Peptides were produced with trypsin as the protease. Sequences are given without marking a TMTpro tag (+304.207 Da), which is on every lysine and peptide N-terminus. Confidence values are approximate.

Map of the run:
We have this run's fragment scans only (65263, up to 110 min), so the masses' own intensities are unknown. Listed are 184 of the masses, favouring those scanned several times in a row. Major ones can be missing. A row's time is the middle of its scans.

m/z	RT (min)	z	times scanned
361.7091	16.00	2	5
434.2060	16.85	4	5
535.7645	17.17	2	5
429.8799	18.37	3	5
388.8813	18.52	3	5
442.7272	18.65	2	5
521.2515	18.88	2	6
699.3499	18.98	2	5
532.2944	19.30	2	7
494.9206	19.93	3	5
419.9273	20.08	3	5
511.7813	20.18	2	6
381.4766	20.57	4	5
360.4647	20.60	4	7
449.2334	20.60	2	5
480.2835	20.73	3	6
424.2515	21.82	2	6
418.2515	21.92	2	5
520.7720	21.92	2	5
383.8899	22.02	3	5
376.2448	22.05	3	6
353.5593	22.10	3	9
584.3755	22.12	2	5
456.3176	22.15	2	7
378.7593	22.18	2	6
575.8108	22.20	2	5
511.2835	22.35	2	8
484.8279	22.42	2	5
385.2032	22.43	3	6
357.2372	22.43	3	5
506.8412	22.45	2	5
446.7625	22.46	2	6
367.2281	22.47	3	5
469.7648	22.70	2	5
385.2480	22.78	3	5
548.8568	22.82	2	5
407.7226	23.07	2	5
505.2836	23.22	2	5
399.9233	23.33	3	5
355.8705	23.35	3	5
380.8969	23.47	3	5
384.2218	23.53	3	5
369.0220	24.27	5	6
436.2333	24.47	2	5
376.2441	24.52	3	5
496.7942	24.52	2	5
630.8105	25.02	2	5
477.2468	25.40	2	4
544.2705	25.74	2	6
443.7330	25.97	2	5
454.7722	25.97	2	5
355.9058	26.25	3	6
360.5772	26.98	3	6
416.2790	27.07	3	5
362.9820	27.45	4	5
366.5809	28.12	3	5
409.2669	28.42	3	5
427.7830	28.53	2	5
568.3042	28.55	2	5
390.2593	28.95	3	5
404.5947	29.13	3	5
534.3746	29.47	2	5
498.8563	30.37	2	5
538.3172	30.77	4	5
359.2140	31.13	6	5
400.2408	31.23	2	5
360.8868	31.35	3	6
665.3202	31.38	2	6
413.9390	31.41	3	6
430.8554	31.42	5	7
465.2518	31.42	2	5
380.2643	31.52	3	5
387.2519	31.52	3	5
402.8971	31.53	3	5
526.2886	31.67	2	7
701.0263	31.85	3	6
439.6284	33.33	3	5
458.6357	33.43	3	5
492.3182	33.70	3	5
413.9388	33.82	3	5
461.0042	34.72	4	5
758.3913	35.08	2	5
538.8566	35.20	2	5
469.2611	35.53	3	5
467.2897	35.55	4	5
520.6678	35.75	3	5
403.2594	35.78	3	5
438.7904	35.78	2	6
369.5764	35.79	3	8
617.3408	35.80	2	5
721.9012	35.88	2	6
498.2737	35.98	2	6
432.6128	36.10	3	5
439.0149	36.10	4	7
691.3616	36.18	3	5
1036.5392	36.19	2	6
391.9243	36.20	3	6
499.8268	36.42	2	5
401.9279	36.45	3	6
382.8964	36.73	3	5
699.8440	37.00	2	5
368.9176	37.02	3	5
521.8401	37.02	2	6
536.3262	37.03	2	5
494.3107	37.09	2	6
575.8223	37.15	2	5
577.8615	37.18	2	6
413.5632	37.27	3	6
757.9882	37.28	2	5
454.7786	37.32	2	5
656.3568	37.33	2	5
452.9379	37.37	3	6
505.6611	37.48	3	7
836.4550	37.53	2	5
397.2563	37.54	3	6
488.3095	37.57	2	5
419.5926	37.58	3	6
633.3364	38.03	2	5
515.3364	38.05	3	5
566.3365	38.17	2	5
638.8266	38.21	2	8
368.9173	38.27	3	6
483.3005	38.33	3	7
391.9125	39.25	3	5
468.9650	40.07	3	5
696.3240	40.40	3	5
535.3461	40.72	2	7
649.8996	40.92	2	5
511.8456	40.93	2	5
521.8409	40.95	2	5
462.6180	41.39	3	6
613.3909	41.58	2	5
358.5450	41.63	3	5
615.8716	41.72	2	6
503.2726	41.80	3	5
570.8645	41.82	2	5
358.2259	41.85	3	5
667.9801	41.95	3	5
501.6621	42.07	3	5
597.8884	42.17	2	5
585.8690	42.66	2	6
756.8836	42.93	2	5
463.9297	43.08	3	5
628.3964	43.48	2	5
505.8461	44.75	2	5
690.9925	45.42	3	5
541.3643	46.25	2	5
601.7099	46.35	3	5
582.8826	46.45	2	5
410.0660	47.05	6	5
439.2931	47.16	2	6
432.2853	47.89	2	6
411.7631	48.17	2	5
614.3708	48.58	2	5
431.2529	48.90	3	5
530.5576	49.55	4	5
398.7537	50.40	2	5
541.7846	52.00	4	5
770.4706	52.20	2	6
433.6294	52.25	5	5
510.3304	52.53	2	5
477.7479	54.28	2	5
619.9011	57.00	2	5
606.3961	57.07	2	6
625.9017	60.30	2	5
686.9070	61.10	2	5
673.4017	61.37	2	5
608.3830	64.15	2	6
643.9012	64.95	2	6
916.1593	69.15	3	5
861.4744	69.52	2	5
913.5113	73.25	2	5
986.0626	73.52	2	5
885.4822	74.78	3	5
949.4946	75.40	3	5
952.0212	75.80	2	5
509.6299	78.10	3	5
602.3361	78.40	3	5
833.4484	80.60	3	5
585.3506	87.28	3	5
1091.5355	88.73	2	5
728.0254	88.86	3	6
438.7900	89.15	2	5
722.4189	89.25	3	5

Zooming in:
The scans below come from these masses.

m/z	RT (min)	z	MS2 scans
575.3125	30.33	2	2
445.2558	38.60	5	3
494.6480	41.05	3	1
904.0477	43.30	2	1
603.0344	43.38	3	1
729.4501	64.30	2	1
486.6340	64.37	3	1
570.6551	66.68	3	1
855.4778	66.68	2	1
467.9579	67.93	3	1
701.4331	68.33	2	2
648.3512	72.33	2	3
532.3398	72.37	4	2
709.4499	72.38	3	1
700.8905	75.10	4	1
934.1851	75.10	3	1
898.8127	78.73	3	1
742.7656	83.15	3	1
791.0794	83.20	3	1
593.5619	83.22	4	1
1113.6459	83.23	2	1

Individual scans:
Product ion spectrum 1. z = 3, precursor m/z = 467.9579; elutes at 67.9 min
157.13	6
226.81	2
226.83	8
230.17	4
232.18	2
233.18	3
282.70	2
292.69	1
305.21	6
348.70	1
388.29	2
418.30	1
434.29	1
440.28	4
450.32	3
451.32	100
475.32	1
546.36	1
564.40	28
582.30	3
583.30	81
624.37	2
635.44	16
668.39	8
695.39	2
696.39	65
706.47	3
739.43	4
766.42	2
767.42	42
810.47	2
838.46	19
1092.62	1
What it could be:
1) YDLAAIK (prob. 99%)
Identified fragments:
| m/z | ion |
|---|---|
| 282.70 | y2++ |
| 305.21 | intact tag |
| 434.29 | y1-NH3 |
| 440.28 | a1 |
| 451.32 | y1 |
| 564.40 | y2 |
| 583.30 | b2 |
| 635.44 | y3 |
| 668.39 | a3 |
| 696.39 | b3 |
| 706.47 | y4 |
| 739.43 | a4 |
| 767.42 | b4 |
| 810.47 | a5 |
| 838.46 | b5 |

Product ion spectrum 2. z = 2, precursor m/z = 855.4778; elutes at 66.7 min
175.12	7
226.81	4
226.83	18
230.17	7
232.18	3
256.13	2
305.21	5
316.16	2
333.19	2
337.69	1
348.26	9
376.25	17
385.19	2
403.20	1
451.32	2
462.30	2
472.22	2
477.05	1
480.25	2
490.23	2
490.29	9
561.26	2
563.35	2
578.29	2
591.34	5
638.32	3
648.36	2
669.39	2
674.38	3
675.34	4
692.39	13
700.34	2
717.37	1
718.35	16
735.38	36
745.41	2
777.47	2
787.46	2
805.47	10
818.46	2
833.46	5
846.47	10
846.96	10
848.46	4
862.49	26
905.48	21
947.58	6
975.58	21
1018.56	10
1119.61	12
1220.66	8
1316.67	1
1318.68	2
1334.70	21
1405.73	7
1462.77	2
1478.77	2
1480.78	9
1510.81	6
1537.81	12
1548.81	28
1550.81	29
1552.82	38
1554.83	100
What it could be:
1) ANTTIGIPGTFSAR (prob. 99%)
Identified fragments:
| m/z | ion |
|---|---|
| 175.12 | y1 |
| 256.13 | PGT internal |
| 305.21 | intact tag |
| 316.16 | y3-NH3 |
| 333.19 | y3 |
| 348.26 | a1 |
| 376.25 | b1 |
| 403.20 | PGTF internal |
| 462.30 | a2 |
| 480.25 | y4 |
| 490.23 | PGTFS internal |
| 490.29 | b2 |
| 561.26 | PGTFSA internal |
| 563.35 | a3 |
| 591.34 | b3 |
| 638.32 | y6 |
| 674.38 | b4-H2O |
| 692.39 | b4 |
| 717.37 | y7-H2O |
| 718.35 | y7-NH3 |
| 735.38 | y7 |
| 777.47 | a5 |
| 787.46 | b5-H2O |
| 805.47 | b5 |
| 846.47 | precursor-H2O++ |
| 846.96 | precursor-NH3++ |
| 848.46 | y8 |
| 862.49 | b6 |
| 905.48 | y9 |
| 947.58 | a7 |
| 975.58 | b7 |
| 1018.56 | y10 |
| 1119.61 | y11 |
| 1220.66 | y12 |
| 1334.70 | y13 |

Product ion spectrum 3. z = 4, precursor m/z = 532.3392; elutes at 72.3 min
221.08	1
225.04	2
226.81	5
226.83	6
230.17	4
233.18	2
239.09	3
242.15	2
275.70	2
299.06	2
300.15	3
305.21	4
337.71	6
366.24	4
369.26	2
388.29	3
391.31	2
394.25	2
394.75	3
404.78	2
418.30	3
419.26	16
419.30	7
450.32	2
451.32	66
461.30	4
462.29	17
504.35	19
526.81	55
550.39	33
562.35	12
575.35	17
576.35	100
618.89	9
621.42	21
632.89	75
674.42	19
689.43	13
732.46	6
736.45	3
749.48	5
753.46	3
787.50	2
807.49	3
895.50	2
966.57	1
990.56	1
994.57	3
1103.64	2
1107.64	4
What it could be:
1) KADEVLLQAVK (prob. 99%)
Identified fragments:
| m/z | ion |
|---|---|
| 242.15 | LQ internal |
| 275.70 | y2++ |
| 305.21 | intact tag |
| 369.26 | b1++ |
| 404.78 | b2++ |
| 451.32 | y1 |
| 462.29 | b3++ |
| 526.81 | b4++ |
| 550.39 | y2 |
| 576.35 | b5++ |
| 621.42 | y3 |
| 632.89 | b6++ |
| 689.43 | b7++ |
| 732.46 | y4-NH3 |
| 749.48 | y4 |
| 753.46 | b8++ |
Likely also present: GVNVLADAVK, 3+, precursor 532.00. Ions: b2 461.30, b3 575.35, b4 674.42, y4 736.45, b5 787.50, y5 807.49

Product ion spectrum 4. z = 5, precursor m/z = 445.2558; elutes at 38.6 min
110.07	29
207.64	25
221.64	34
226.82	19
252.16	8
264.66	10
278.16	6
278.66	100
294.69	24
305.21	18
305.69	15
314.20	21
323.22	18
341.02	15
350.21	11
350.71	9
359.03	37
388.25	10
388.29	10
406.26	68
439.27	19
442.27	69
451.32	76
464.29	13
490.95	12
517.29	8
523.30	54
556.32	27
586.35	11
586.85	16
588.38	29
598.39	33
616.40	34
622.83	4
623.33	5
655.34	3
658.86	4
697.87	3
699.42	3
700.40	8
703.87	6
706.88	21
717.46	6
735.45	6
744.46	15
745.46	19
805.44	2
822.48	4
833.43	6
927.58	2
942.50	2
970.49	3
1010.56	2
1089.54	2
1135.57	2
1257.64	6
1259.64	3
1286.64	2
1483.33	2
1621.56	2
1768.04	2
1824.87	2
What it could be: no peptide assigned

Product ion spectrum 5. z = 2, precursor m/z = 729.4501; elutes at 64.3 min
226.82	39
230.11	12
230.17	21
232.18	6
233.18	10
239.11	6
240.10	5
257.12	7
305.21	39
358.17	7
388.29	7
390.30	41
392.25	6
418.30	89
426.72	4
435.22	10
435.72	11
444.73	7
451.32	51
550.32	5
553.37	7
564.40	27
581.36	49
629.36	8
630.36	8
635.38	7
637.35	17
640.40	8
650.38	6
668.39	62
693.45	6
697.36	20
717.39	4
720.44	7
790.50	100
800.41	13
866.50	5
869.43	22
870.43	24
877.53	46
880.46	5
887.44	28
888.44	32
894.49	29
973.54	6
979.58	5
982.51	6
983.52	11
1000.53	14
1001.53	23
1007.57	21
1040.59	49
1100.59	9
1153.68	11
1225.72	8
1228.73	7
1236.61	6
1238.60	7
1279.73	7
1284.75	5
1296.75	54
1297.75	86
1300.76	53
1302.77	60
What it could be:
1) IYSPELK (prob. 90%)
Identified fragments:
| m/z | ion |
|---|---|
| 305.21 | intact tag |
| 390.30 | a1 |
| 418.30 | b1 |
| 451.32 | y1 |
| 553.37 | a2 |
| 564.40 | y2 |
| 581.36 | b2 |
| 640.40 | a3 |
| 650.38 | b3-H2O |
| 668.39 | b3 |
| 693.45 | y3 |
| 720.44 | precursor-H2O++ |
| 790.50 | y4 |
| 866.50 | a5 |
| 877.53 | y5 |
| 894.49 | b5 |
| 979.58 | a6 |
| 1007.57 | b6 |
| 1040.59 | y6 |

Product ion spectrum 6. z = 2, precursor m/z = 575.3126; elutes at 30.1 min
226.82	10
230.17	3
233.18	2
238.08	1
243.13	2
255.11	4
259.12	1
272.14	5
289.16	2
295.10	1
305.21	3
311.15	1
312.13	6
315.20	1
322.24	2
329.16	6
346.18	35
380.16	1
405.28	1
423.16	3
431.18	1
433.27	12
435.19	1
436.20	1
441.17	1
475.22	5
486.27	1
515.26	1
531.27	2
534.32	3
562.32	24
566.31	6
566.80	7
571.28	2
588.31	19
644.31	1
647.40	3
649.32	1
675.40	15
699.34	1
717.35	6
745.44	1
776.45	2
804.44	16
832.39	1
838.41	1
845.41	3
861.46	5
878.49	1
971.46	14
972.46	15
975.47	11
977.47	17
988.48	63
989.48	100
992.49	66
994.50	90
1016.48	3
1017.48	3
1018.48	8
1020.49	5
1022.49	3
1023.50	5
What it could be:
1) QELEGNR (prob. 99%)
Identified fragments:
| m/z | ion |
|---|---|
| 272.14 | y2-NH3 |
| 289.16 | y2 |
| 305.21 | intact tag |
| 329.16 | y3-NH3 |
| 346.18 | y3 |
| 405.28 | a1 |
| 433.27 | b1 |
| 475.22 | y4 |
| 534.32 | a2 |
| 562.32 | b2 |
| 566.31 | precursor-H2O++ |
| 566.80 | precursor-NH3++ |
| 571.28 | y5-NH3 |
| 588.31 | y5 |
| 647.40 | a3 |
| 675.40 | b3 |
| 699.34 | y6-H2O |
| 717.35 | y6 |
| 776.45 | a4 |
| 804.44 | b4 |
| 861.46 | b5 |

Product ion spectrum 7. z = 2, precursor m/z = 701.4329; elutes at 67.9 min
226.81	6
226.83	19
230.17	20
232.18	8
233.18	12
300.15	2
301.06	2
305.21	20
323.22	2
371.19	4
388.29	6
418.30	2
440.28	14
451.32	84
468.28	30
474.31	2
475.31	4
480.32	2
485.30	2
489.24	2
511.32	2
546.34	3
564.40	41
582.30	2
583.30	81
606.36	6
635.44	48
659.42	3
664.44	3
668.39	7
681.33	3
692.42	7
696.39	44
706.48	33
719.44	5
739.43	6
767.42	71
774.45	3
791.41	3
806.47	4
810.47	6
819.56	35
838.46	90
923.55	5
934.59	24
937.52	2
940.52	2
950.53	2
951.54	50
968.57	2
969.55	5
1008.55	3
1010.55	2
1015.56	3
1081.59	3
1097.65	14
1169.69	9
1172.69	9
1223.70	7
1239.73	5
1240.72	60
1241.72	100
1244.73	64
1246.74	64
Same neutral mass as scan 1, at another charge and at about the same time. The peaks in common include that scan's b2, b3, b4, b5, y1, y2, y3 and y4.
What it could be:
1) YDLAAIK (prob. 99%)
Identified fragments:
| m/z | ion |
|---|---|
| 300.15 | DLA internal |
| 305.21 | intact tag |
| 371.19 | DLAA internal |
| 440.28 | a1 |
| 451.32 | y1 |
| 468.28 | b1 |
| 564.40 | y2 |
| 583.30 | b2 |
| 635.44 | y3 |
| 668.39 | a3 |
| 692.42 | precursor-H2O++ |
| 696.39 | b3 |
| 706.48 | y4 |
| 739.43 | a4 |
| 767.42 | b4 |
| 810.47 | a5 |
| 819.56 | y5 |
| 838.46 | b5 |
| 923.55 | a6 |
| 934.59 | y6 |
| 951.54 | b6 |

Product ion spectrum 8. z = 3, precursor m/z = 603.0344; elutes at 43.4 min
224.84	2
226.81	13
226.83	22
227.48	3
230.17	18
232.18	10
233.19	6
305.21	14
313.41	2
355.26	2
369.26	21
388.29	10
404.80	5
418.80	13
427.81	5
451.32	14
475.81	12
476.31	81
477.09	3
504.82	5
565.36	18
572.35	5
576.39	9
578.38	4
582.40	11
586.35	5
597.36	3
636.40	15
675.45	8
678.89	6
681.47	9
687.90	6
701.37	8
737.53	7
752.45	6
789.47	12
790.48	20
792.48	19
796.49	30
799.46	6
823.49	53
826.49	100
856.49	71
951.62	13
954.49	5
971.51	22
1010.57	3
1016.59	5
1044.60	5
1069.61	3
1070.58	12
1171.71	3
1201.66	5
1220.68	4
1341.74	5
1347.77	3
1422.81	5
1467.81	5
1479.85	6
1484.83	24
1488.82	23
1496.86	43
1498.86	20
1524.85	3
What it could be:
1) VKDGGYQK (prob. 55%)
2) KVDGGYQK (prob. 25%)
3) VKDGYGQK (prob. 10%)
Two adjacent residues could be the other way round.
Identified fragments, taking the likeliest candidate:
| m/z | ion |
|---|---|
| 305.21 | intact tag |
| 418.80 | b2++ |
| 451.32 | y1 |
| 476.31 | b3++ |
| 504.82 | b4++ |
| 597.36 | precursor-NH3+++ |
| 678.89 | b7++ |
| 799.46 | y4 |
| 856.49 | y5 |
| 951.62 | b3 |
| 954.49 | y6-NH3 |
| 971.51 | y6 |

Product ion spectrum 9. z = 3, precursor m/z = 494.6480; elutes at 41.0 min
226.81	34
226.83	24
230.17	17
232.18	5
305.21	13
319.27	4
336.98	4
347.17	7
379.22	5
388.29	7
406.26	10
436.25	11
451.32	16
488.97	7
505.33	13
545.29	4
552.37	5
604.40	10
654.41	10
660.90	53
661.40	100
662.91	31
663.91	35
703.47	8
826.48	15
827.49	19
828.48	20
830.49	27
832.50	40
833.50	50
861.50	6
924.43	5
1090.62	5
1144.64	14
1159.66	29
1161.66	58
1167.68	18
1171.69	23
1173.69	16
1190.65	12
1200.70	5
What it could be:
1) TVVVKGDR (prob. 90%)
Identified fragments:
| m/z | ion |
|---|---|
| 305.21 | intact tag |
| 347.17 | y3 |
| 406.26 | b1 |
| 488.97 | precursor-NH3+++ |
| 505.33 | b2 |
| 604.40 | b3 |
| 654.41 | b7++ |
| 703.47 | b4 |
| 861.50 | y5-NH3 |

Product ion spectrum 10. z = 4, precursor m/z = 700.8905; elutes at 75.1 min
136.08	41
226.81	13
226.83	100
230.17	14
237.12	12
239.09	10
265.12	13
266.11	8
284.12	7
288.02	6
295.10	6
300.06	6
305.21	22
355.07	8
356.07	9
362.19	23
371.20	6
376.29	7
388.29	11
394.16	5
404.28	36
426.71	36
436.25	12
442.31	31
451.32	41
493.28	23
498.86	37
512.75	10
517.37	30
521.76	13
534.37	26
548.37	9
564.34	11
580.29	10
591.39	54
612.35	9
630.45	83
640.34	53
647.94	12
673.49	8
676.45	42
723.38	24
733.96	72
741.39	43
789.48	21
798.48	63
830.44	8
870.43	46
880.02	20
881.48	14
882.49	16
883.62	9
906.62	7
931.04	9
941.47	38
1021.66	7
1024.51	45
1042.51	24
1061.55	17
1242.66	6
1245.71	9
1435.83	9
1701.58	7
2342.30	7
What it could be:
1) MGFTEATYEN[Deamidated]GINALKK (prob. 99%)
Identified fragments:
| m/z | ion |
|---|---|
| 136.08 | imm Y |
| 237.12 | TY-CO internal |
| 265.12 | TY internal |
| 305.21 | intact tag |
| 394.16 | TYE internal |
| 436.25 | b1 |
| 442.31 | y2++ |
| 451.32 | y1 |
| 493.28 | b2 |
| 498.86 | y3++ |
| 534.37 | y4++ |
| 591.39 | y5++ |
| 612.35 | a3 |
| 640.34 | b3 |
| 647.94 | y6++ |
| 676.45 | y7++ |
| 723.38 | b4-H2O |
| 733.96 | y8++ |
| 741.39 | b4 |
| 789.48 | y9-H2O++ |
| 798.48 | y9++ |
| 870.43 | b5 |
| 880.02 | y10++ |
| 883.62 | y2 |
| 941.47 | b6 |
| 1024.51 | b7-H2O |
| 1042.51 | b7 |

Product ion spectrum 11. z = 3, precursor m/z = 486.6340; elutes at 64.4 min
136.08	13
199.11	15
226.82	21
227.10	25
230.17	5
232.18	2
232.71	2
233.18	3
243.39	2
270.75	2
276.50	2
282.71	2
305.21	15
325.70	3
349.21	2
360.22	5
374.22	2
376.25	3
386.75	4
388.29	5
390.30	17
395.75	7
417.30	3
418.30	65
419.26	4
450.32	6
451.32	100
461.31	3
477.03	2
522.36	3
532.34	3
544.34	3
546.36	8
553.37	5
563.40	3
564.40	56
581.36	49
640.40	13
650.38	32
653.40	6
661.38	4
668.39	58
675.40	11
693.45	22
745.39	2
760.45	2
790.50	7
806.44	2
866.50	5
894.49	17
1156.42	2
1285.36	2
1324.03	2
Same neutral mass as scan 5, in a different charge state and at about the same time. Recurring here: that scan's b1, b2, b3, b5, y1, y2, y3 and y4.
What it could be:
1) IYSPELK (prob. 99%)
Identified fragments:
| m/z | ion |
|---|---|
| 136.08 | imm Y |
| 199.11 | PE-CO internal |
| 227.10 | PE internal |
| 282.71 | y2++ |
| 305.21 | intact tag |
| 386.75 | y4-H2O++ |
| 390.30 | a1 |
| 395.75 | y4++ |
| 418.30 | b1 |
| 451.32 | y1 |
| 553.37 | a2 |
| 564.40 | y2 |
| 581.36 | b2 |
| 640.40 | a3 |
| 650.38 | b3-H2O |
| 668.39 | b3 |
| 693.45 | y3 |
| 790.50 | y4 |
| 866.50 | a5 |
| 894.49 | b5 |

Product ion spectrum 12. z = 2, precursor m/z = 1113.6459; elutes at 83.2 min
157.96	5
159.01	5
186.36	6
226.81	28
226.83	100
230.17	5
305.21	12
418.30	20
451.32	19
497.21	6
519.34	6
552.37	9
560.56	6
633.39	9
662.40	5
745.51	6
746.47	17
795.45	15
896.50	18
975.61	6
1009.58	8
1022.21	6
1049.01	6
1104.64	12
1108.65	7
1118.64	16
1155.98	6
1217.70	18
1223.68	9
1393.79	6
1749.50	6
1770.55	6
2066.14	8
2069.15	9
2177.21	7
What it could be:
1) LTNLSGIDVLTNETK (prob. 99%)
Identified fragments:
| m/z | ion |
|---|---|
| 305.21 | intact tag |
| 418.30 | b1 |
| 451.32 | y1 |
| 519.34 | b2 |
| 552.37 | y2 |
| 633.39 | b3 |
| 746.47 | b4 |
| 795.45 | y4 |
| 896.50 | y5 |
| 1009.58 | y6 |
| 1104.64 | precursor-H2O++ |
| 1108.65 | y7 |
| 1118.64 | b8 |
| 1217.70 | b9 |
| 1223.68 | y8 |
| 1393.79 | y10 |

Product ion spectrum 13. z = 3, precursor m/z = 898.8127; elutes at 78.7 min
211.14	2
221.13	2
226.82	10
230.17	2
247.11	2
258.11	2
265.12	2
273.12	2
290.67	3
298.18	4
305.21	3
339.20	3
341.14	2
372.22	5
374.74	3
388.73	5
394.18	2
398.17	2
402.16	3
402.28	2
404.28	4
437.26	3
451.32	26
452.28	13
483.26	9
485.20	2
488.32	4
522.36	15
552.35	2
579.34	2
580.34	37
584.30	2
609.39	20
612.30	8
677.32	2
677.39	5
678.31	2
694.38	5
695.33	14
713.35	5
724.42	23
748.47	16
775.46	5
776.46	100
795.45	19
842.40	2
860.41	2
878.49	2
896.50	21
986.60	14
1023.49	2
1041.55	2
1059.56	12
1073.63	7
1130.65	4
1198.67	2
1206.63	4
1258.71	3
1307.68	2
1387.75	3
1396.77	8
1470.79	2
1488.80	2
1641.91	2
What it could be:
1) FQPVPLSGQETFYTADSAK (prob. 99%)
Identified fragments:
| m/z | ion |
|---|---|
| 211.14 | PL internal |
| 247.11 | YT-H2O internal |
| 258.11 | QE internal |
| 265.12 | YT internal |
| 273.12 | SGQ internal |
| 298.18 | PLS internal |
| 305.21 | intact tag |
| 402.16 | SGQE internal |
| 451.32 | y1 |
| 452.28 | b1 |
| 483.26 | PLSGQ internal |
| 522.36 | y2 |
| 552.35 | a2 |
| 580.34 | b2 |
| 609.39 | y3 |
| 612.30 | PLSGQE internal |
| 677.39 | b3 |
| 724.42 | y4 |
| 748.47 | a4 |
| 776.46 | b4 |
| 795.45 | y5 |
| 878.49 | y6-H2O |
| 896.50 | y6 |
| 986.60 | b6 |
| 1041.55 | y7-H2O |
| 1059.56 | y7 |
| 1073.63 | b7 |
| 1130.65 | b8 |
| 1206.63 | y8 |
| 1258.71 | b9 |
| 1307.68 | y9 |
| 1387.75 | b10 |
| 1470.79 | b11-H2O |
| 1488.80 | b11 |

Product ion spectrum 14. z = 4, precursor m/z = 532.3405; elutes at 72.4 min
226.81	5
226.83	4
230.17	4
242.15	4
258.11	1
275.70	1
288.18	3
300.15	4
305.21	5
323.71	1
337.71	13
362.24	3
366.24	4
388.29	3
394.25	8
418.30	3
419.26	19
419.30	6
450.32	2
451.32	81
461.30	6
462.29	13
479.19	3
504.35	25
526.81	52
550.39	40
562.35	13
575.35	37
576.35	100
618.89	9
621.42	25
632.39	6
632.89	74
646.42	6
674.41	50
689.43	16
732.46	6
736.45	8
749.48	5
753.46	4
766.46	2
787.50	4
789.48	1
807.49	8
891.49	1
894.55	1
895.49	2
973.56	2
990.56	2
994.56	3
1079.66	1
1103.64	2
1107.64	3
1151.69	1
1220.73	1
The same precursor as scan 3 and at about the same time. Shared peaks include that scan's b6++, b7++, b8++, y1, y2, y2++, y3 and y4.
What it could be:
1) KADEVLLQAVK (prob. 99%)
Identified fragments:
| m/z | ion |
|---|---|
| 242.15 | LQ internal |
| 275.70 | y2++ |
| 305.21 | intact tag |
| 451.32 | y1 |
| 462.29 | b3++ |
| 526.81 | b4++ |
| 550.39 | y2 |
| 576.35 | b5++ |
| 621.42 | y3 |
| 632.89 | b6++ |
| 689.43 | b7++ |
| 732.46 | y4-NH3 |
| 749.48 | y4 |
| 753.46 | b8++ |
| 1151.69 | b5 |
Likely also present: GVNVLADAVK, 3+, precursor 532.00. Ions: b2 461.30, b3 575.35, b4 674.41, y4 736.45, b5 787.50, y5 807.49, b7 973.56

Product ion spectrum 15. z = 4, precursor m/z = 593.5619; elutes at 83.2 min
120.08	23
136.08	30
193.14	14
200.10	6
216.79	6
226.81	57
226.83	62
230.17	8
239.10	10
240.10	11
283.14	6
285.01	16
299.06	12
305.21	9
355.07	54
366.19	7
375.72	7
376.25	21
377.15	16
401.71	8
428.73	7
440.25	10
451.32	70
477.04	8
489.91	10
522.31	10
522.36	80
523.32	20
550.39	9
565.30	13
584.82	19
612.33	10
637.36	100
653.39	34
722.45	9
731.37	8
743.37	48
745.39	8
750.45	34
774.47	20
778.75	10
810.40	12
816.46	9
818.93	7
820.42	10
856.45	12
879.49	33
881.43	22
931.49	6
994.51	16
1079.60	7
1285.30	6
What it could be:
1) AFNIEQATFNDYMAK (prob. 99%)
Identified fragments:
| m/z | ion |
|---|---|
| 120.08 | imm F |
| 136.08 | imm Y |
| 200.10 | QA internal |
| 305.21 | intact tag |
| 376.25 | b1 |
| 377.15 | FND internal |
| 451.32 | y1 |
| 522.36 | y2 |
| 523.32 | b2 |
| 637.36 | b3 |
| 653.39 | y3 |
| 722.45 | a4 |
| 750.45 | b4 |
| 816.46 | y4 |
| 879.49 | b5 |
| 931.49 | y5 |

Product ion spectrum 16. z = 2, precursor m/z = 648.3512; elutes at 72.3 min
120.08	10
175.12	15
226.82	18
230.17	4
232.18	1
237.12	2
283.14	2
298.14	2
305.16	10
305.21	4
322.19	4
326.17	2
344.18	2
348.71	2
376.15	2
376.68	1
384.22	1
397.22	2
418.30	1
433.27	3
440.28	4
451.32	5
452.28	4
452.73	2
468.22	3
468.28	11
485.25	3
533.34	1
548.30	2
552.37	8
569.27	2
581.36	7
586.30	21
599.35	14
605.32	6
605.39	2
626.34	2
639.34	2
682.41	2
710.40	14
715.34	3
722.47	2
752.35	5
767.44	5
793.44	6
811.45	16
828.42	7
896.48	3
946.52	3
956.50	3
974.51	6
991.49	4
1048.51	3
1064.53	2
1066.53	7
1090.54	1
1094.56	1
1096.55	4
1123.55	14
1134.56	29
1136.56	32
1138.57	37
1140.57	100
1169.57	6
What it could be:
1) YLETYFR (prob. 99%)
Identified fragments:
| m/z | ion |
|---|---|
| 120.08 | imm F |
| 175.12 | y1 |
| 305.16 | y2-NH3 |
| 305.21 | intact tag |
| 322.19 | y2 |
| 326.17 | LET-H2O internal |
| 344.18 | LET internal |
| 440.28 | a1 |
| 468.22 | y3-NH3 |
| 468.28 | b1 |
| 485.25 | y3 |
| 569.27 | y4-NH3 |
| 581.36 | b2 |
| 586.30 | y4 |
| 639.34 | precursor-H2O++ |
| 682.41 | a3 |
| 710.40 | b3 |
| 715.34 | y5 |
| 793.44 | b4-H2O |
| 811.45 | b4 |
| 828.42 | y6 |
| 946.52 | a5 |
| 956.50 | b5-H2O |
| 974.51 | b5 |

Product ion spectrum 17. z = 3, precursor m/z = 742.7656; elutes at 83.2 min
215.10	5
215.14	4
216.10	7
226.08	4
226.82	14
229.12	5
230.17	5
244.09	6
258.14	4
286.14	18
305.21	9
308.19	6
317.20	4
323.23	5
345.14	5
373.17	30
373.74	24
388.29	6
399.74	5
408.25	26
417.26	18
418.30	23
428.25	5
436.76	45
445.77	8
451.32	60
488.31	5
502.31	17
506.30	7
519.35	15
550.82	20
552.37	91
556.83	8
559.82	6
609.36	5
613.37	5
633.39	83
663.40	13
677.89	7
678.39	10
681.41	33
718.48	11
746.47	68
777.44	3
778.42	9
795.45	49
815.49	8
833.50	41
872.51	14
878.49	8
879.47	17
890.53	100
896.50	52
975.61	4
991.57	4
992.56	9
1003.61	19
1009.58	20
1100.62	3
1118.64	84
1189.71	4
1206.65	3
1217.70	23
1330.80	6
Same neutral mass as scan 12, in a different charge state and at about the same time. Shared peaks include scan 12's b4, b8, b9, y1, y2, y4, y5 and y6.
What it could be:
1) LTNLSGIDVLTNETK (prob. 99%)
Identified fragments:
| m/z | ion |
|---|---|
| 215.10 | DV internal |
| 215.14 | LT internal |
| 216.10 | TN internal |
| 226.08 | NE-H2O internal |
| 229.12 | ID internal |
| 244.09 | NE internal |
| 258.14 | LSG internal |
| 286.14 | GID internal |
| 305.21 | intact tag |
| 345.14 | TNE internal |
| 373.17 | SGID internal |
| 418.30 | b1 |
| 428.25 | VLTN internal |
| 451.32 | y1 |
| 519.35 | b2 |
| 552.37 | y2 |
| 633.39 | b3 |
| 663.40 | y3-H2O |
| 681.41 | y3 |
| 718.48 | a4 |
| 746.47 | b4 |
| 777.44 | y4-H2O |
| 778.42 | y4-NH3 |
| 795.45 | y4 |
| 815.49 | b5-H2O |
| 833.50 | b5 |
| 872.51 | b6-H2O |
| 878.49 | y5-H2O |
| 879.47 | y5-NH3 |
| 890.53 | b6 |
| 896.50 | y5 |
| 975.61 | a7 |
| 991.57 | y6-H2O |
| 992.56 | y6-NH3 |
| 1003.61 | b7 |
| 1009.58 | y6 |
| 1100.62 | b8-H2O |
| 1118.64 | b8 |
| 1189.71 | a9 |
| 1206.65 | y8-NH3 |
| 1217.70 | b9 |
| 1330.80 | b10 |

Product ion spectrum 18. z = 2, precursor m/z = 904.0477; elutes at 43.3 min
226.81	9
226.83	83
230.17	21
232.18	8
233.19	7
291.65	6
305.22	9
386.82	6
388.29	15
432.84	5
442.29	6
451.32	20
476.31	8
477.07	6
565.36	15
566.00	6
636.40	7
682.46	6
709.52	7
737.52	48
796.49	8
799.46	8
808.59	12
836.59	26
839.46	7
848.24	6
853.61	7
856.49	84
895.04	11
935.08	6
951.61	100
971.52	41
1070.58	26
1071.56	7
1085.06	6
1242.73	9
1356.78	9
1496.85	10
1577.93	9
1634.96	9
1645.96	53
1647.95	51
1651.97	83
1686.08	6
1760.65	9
What it could be:
1) VKDGGYQK (prob. 60%)
2) KVDGGYQK (prob. 25%)
Two adjacent residues could be the other way round.
Identified fragments, taking the likeliest candidate:
| m/z | ion |
|---|---|
| 305.22 | intact tag |
| 451.32 | y1 |
| 799.46 | y4 |
| 808.59 | a2 |
| 836.59 | b2 |
| 839.46 | y5-NH3 |
| 856.49 | y5 |
| 895.04 | precursor-H2O++ |
| 951.61 | b3 |
| 971.52 | y6 |
| 1356.78 | b7 |

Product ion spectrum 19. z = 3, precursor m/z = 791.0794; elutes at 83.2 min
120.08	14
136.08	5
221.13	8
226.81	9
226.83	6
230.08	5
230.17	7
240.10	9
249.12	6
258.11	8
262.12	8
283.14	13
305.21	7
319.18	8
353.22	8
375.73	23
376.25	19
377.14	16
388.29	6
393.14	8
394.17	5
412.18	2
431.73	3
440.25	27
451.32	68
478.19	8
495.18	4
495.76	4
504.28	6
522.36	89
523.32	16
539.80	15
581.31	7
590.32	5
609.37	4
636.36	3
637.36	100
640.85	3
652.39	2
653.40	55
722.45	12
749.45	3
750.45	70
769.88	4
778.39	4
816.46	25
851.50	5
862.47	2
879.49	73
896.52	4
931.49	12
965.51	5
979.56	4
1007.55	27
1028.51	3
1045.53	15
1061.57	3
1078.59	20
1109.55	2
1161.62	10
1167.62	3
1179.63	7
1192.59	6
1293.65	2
Same neutral mass as scan 15, in a different charge state and at about the same time. The peaks in common include that scan's b3, b4, b5, y1, y2, y3, y4 and y5.
What it could be:
1) AFNIEQATFNDYMAK (prob. 99%)
Identified fragments:
| m/z | ion |
|---|---|
| 120.08 | imm F |
| 136.08 | imm Y |
| 221.13 | TF-CO internal |
| 230.08 | ND internal |
| 240.10 | EQ-H2O internal |
| 249.12 | TF internal |
| 258.11 | EQ internal |
| 262.12 | FN internal |
| 305.21 | intact tag |
| 376.25 | b1 |
| 377.14 | FND internal |
| 393.14 | NDY internal |
| 451.32 | y1 |
| 478.19 | TFND internal |
| 522.36 | y2 |
| 523.32 | b2 |
| 609.37 | a3 |
| 637.36 | b3 |
| 653.40 | y3 |
| 722.45 | a4 |
| 750.45 | b4 |
| 816.46 | y4 |
| 851.50 | a5 |
| 862.47 | b5-NH3 |
| 879.49 | b5 |
| 931.49 | y5 |
| 979.56 | a6 |
| 1007.55 | b6 |
| 1028.51 | y6-NH3 |
| 1045.53 | y6 |
| 1061.57 | b7-NH3 |
| 1078.59 | b7 |
| 1161.62 | b8-H2O |
| 1179.63 | b8 |
| 1192.59 | y7 |
| 1293.65 | y8 |

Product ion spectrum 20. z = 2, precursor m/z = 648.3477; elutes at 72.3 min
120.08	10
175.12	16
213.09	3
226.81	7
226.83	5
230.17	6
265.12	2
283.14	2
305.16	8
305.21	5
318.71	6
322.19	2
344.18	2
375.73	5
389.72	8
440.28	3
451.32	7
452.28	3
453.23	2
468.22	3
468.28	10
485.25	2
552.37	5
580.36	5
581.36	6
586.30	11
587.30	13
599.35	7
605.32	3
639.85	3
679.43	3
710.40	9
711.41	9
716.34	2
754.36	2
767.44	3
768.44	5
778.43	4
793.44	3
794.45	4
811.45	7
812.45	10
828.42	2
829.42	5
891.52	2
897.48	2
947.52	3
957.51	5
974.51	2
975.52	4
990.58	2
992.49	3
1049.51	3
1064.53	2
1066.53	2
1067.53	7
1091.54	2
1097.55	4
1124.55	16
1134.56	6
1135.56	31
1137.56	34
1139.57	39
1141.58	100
The same precursor as scan 16 and at about the same time. The peaks in common include that scan's b3, b4, b5, y1, y2, y3, y4 and y6.
What it could be:
1) YLETYFR (prob. 90%)
Identified fragments:
| m/z | ion |
|---|---|
| 120.08 | imm F |
| 175.12 | y1 |
| 305.16 | y2-NH3 |
| 305.21 | intact tag |
| 322.19 | y2 |
| 440.28 | a1 |
| 468.22 | y3-NH3 |
| 468.28 | b1 |
| 485.25 | y3 |
| 581.36 | b2 |
| 586.30 | y4 |
| 710.40 | b3 |
| 793.44 | b4-H2O |
| 811.45 | b4 |
| 828.42 | y6 |
| 974.51 | b5 |

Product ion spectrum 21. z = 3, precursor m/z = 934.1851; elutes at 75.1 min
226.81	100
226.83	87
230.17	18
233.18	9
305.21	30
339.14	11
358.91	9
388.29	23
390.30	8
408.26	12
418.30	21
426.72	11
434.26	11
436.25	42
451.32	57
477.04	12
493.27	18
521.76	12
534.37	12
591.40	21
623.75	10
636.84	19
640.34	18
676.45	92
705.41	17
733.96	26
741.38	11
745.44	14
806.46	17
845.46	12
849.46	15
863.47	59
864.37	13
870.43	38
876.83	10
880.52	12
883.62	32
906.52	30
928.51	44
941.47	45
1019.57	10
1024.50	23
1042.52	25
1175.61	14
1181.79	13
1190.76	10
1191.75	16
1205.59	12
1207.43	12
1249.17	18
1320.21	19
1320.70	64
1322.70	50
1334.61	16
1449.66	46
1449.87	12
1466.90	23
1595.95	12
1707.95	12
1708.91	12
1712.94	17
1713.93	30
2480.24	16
The same neutral mass as scan 10, at another charge and at about the same time. Recurring here: that scan's b6, b7, y1, y2, y4++, y5++, y7++ and y8++.
What it could be:
1) MGFTEATYEN[Deamidated]GINALKK (prob. 98%)
Identified fragments:
| m/z | ion |
|---|---|
| 305.21 | intact tag |
| 408.26 | a1 |
| 436.25 | b1 |
| 451.32 | y1 |
| 493.27 | b2 |
| 534.37 | y4++ |
| 591.40 | y5++ |
| 640.34 | b3 |
| 676.45 | y7++ |
| 733.96 | y8++ |
| 741.38 | b4 |
| 870.43 | b5 |
| 883.62 | y2 |
| 928.51 | precursor-NH3+++ |
| 941.47 | b6 |
| 1024.50 | b7-H2O |
| 1042.52 | b7 |
| 1175.61 | b16++ |
| 1181.79 | y5 |
| 1205.59 | b8 |
| 1334.61 | b9 |
| 1449.66 | b10 |
| 1466.90 | y8 |
| 1595.95 | y9 |

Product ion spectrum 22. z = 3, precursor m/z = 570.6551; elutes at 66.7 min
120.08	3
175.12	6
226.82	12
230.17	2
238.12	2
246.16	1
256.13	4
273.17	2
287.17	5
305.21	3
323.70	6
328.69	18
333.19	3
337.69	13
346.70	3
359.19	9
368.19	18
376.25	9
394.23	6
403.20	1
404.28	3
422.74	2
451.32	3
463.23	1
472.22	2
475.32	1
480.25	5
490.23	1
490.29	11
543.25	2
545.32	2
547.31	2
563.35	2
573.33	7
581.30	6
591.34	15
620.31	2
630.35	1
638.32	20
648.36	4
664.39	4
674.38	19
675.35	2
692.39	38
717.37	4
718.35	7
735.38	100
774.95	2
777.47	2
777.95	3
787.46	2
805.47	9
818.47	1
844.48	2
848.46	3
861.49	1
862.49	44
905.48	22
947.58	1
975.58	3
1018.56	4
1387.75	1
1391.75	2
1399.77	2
Same neutral mass as scan 2, at another charge and at about the same time. Shared peaks include scan 2's y1, y3, y4, y6, y7, y8, y9 and y10.
What it could be:
1) ANTTIGIPGTFSAR (prob. 99%)
Identified fragments:
| m/z | ion |
|---|---|
| 120.08 | imm F |
| 175.12 | y1 |
| 238.12 | PGT-H2O internal |
| 246.16 | y2 |
| 256.13 | PGT internal |
| 305.21 | intact tag |
| 333.19 | y3 |
| 359.19 | y7-H2O++ |
| 368.19 | y7++ |
| 376.25 | b1 |
| 403.20 | PGTF internal |
| 463.23 | y4-NH3 |
| 480.25 | y4 |
| 490.23 | PGTFS internal |
| 490.29 | b2 |
| 563.35 | a3 |
| 573.33 | b3-H2O |
| 581.30 | y5 |
| 591.34 | b3 |
| 620.31 | y6-H2O |
| 638.32 | y6 |
| 664.39 | a4 |
| 674.38 | b4-H2O |
| 692.39 | b4 |
| 717.37 | y7-H2O |
| 718.35 | y7-NH3 |
| 735.38 | y7 |
| 777.47 | a5 |
| 787.46 | b5-H2O |
| 805.47 | b5 |
| 844.48 | b6-H2O |
| 848.46 | y8 |
| 862.49 | b6 |
| 905.48 | y9 |
| 947.58 | a7 |
| 975.58 | b7 |
| 1018.56 | y10 |

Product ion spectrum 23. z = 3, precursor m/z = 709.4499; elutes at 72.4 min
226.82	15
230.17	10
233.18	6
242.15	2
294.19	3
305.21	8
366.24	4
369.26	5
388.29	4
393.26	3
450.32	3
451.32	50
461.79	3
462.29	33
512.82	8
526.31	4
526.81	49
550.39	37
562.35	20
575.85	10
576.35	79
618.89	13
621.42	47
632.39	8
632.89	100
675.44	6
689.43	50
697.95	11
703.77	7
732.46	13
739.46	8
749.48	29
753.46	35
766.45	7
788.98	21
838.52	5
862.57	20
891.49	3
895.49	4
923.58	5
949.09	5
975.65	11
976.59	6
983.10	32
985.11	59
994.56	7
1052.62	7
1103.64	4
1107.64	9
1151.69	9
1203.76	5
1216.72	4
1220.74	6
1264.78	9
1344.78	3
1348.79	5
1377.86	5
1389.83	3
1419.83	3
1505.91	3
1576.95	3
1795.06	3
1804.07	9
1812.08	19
The same neutral mass as scan 3, in a different charge state and at about the same time. The peaks in common include scan 3's b5++, b6++, b7++, b8++, y1, y2, y3 and y4.
What it could be:
1) KADEVLLQAVK (prob. 99%)
Identified fragments:
| m/z | ion |
|---|---|
| 242.15 | LQ internal |
| 305.21 | intact tag |
| 369.26 | b1++ |
| 451.32 | y1 |
| 462.29 | b3++ |
| 526.81 | b4++ |
| 550.39 | y2 |
| 576.35 | b5++ |
| 621.42 | y3 |
| 632.89 | b6++ |
| 689.43 | b7++ |
| 703.77 | precursor-NH3+++ |
| 732.46 | y4-NH3 |
| 749.48 | y4 |
| 753.46 | b8++ |
| 788.98 | b9++ |
| 838.52 | b10++ |
| 862.57 | y5 |
| 923.58 | b3 |
| 975.65 | y6 |
| 1052.62 | b4 |
| 1151.69 | b5 |
| 1203.76 | y8 |
| 1264.78 | b6 |
| 1377.86 | b7 |
| 1389.83 | y10 |
| 1505.91 | b8 |
| 1576.95 | b9 |

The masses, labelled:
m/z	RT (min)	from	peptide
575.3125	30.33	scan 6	QELEGNR
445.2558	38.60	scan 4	unassigned
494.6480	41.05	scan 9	TVVVKGDR
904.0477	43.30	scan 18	VKDGGYQK (uncertain)
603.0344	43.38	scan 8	VKDGGYQK (uncertain)
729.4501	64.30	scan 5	IYSPELK
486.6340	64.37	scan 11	IYSPELK
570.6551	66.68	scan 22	ANTTIGIPGTFSAR
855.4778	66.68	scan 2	ANTTIGIPGTFSAR
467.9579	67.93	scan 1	YDLAAIK
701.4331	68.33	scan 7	YDLAAIK
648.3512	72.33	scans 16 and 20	YLETYFR
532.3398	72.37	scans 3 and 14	KADEVLLQAVK
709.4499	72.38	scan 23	KADEVLLQAVK
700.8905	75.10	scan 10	MGFTEATYEN[Deamidated]GINALKK
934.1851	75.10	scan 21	MGFTEATYEN[Deamidated]GINALKK
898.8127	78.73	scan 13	FQPVPLSGQETFYTADSAK
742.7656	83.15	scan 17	LTNLSGIDVLTNETK
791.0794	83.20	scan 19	AFNIEQATFNDYMAK
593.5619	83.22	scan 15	AFNIEQATFNDYMAK
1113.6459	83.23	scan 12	LTNLSGIDVLTNETK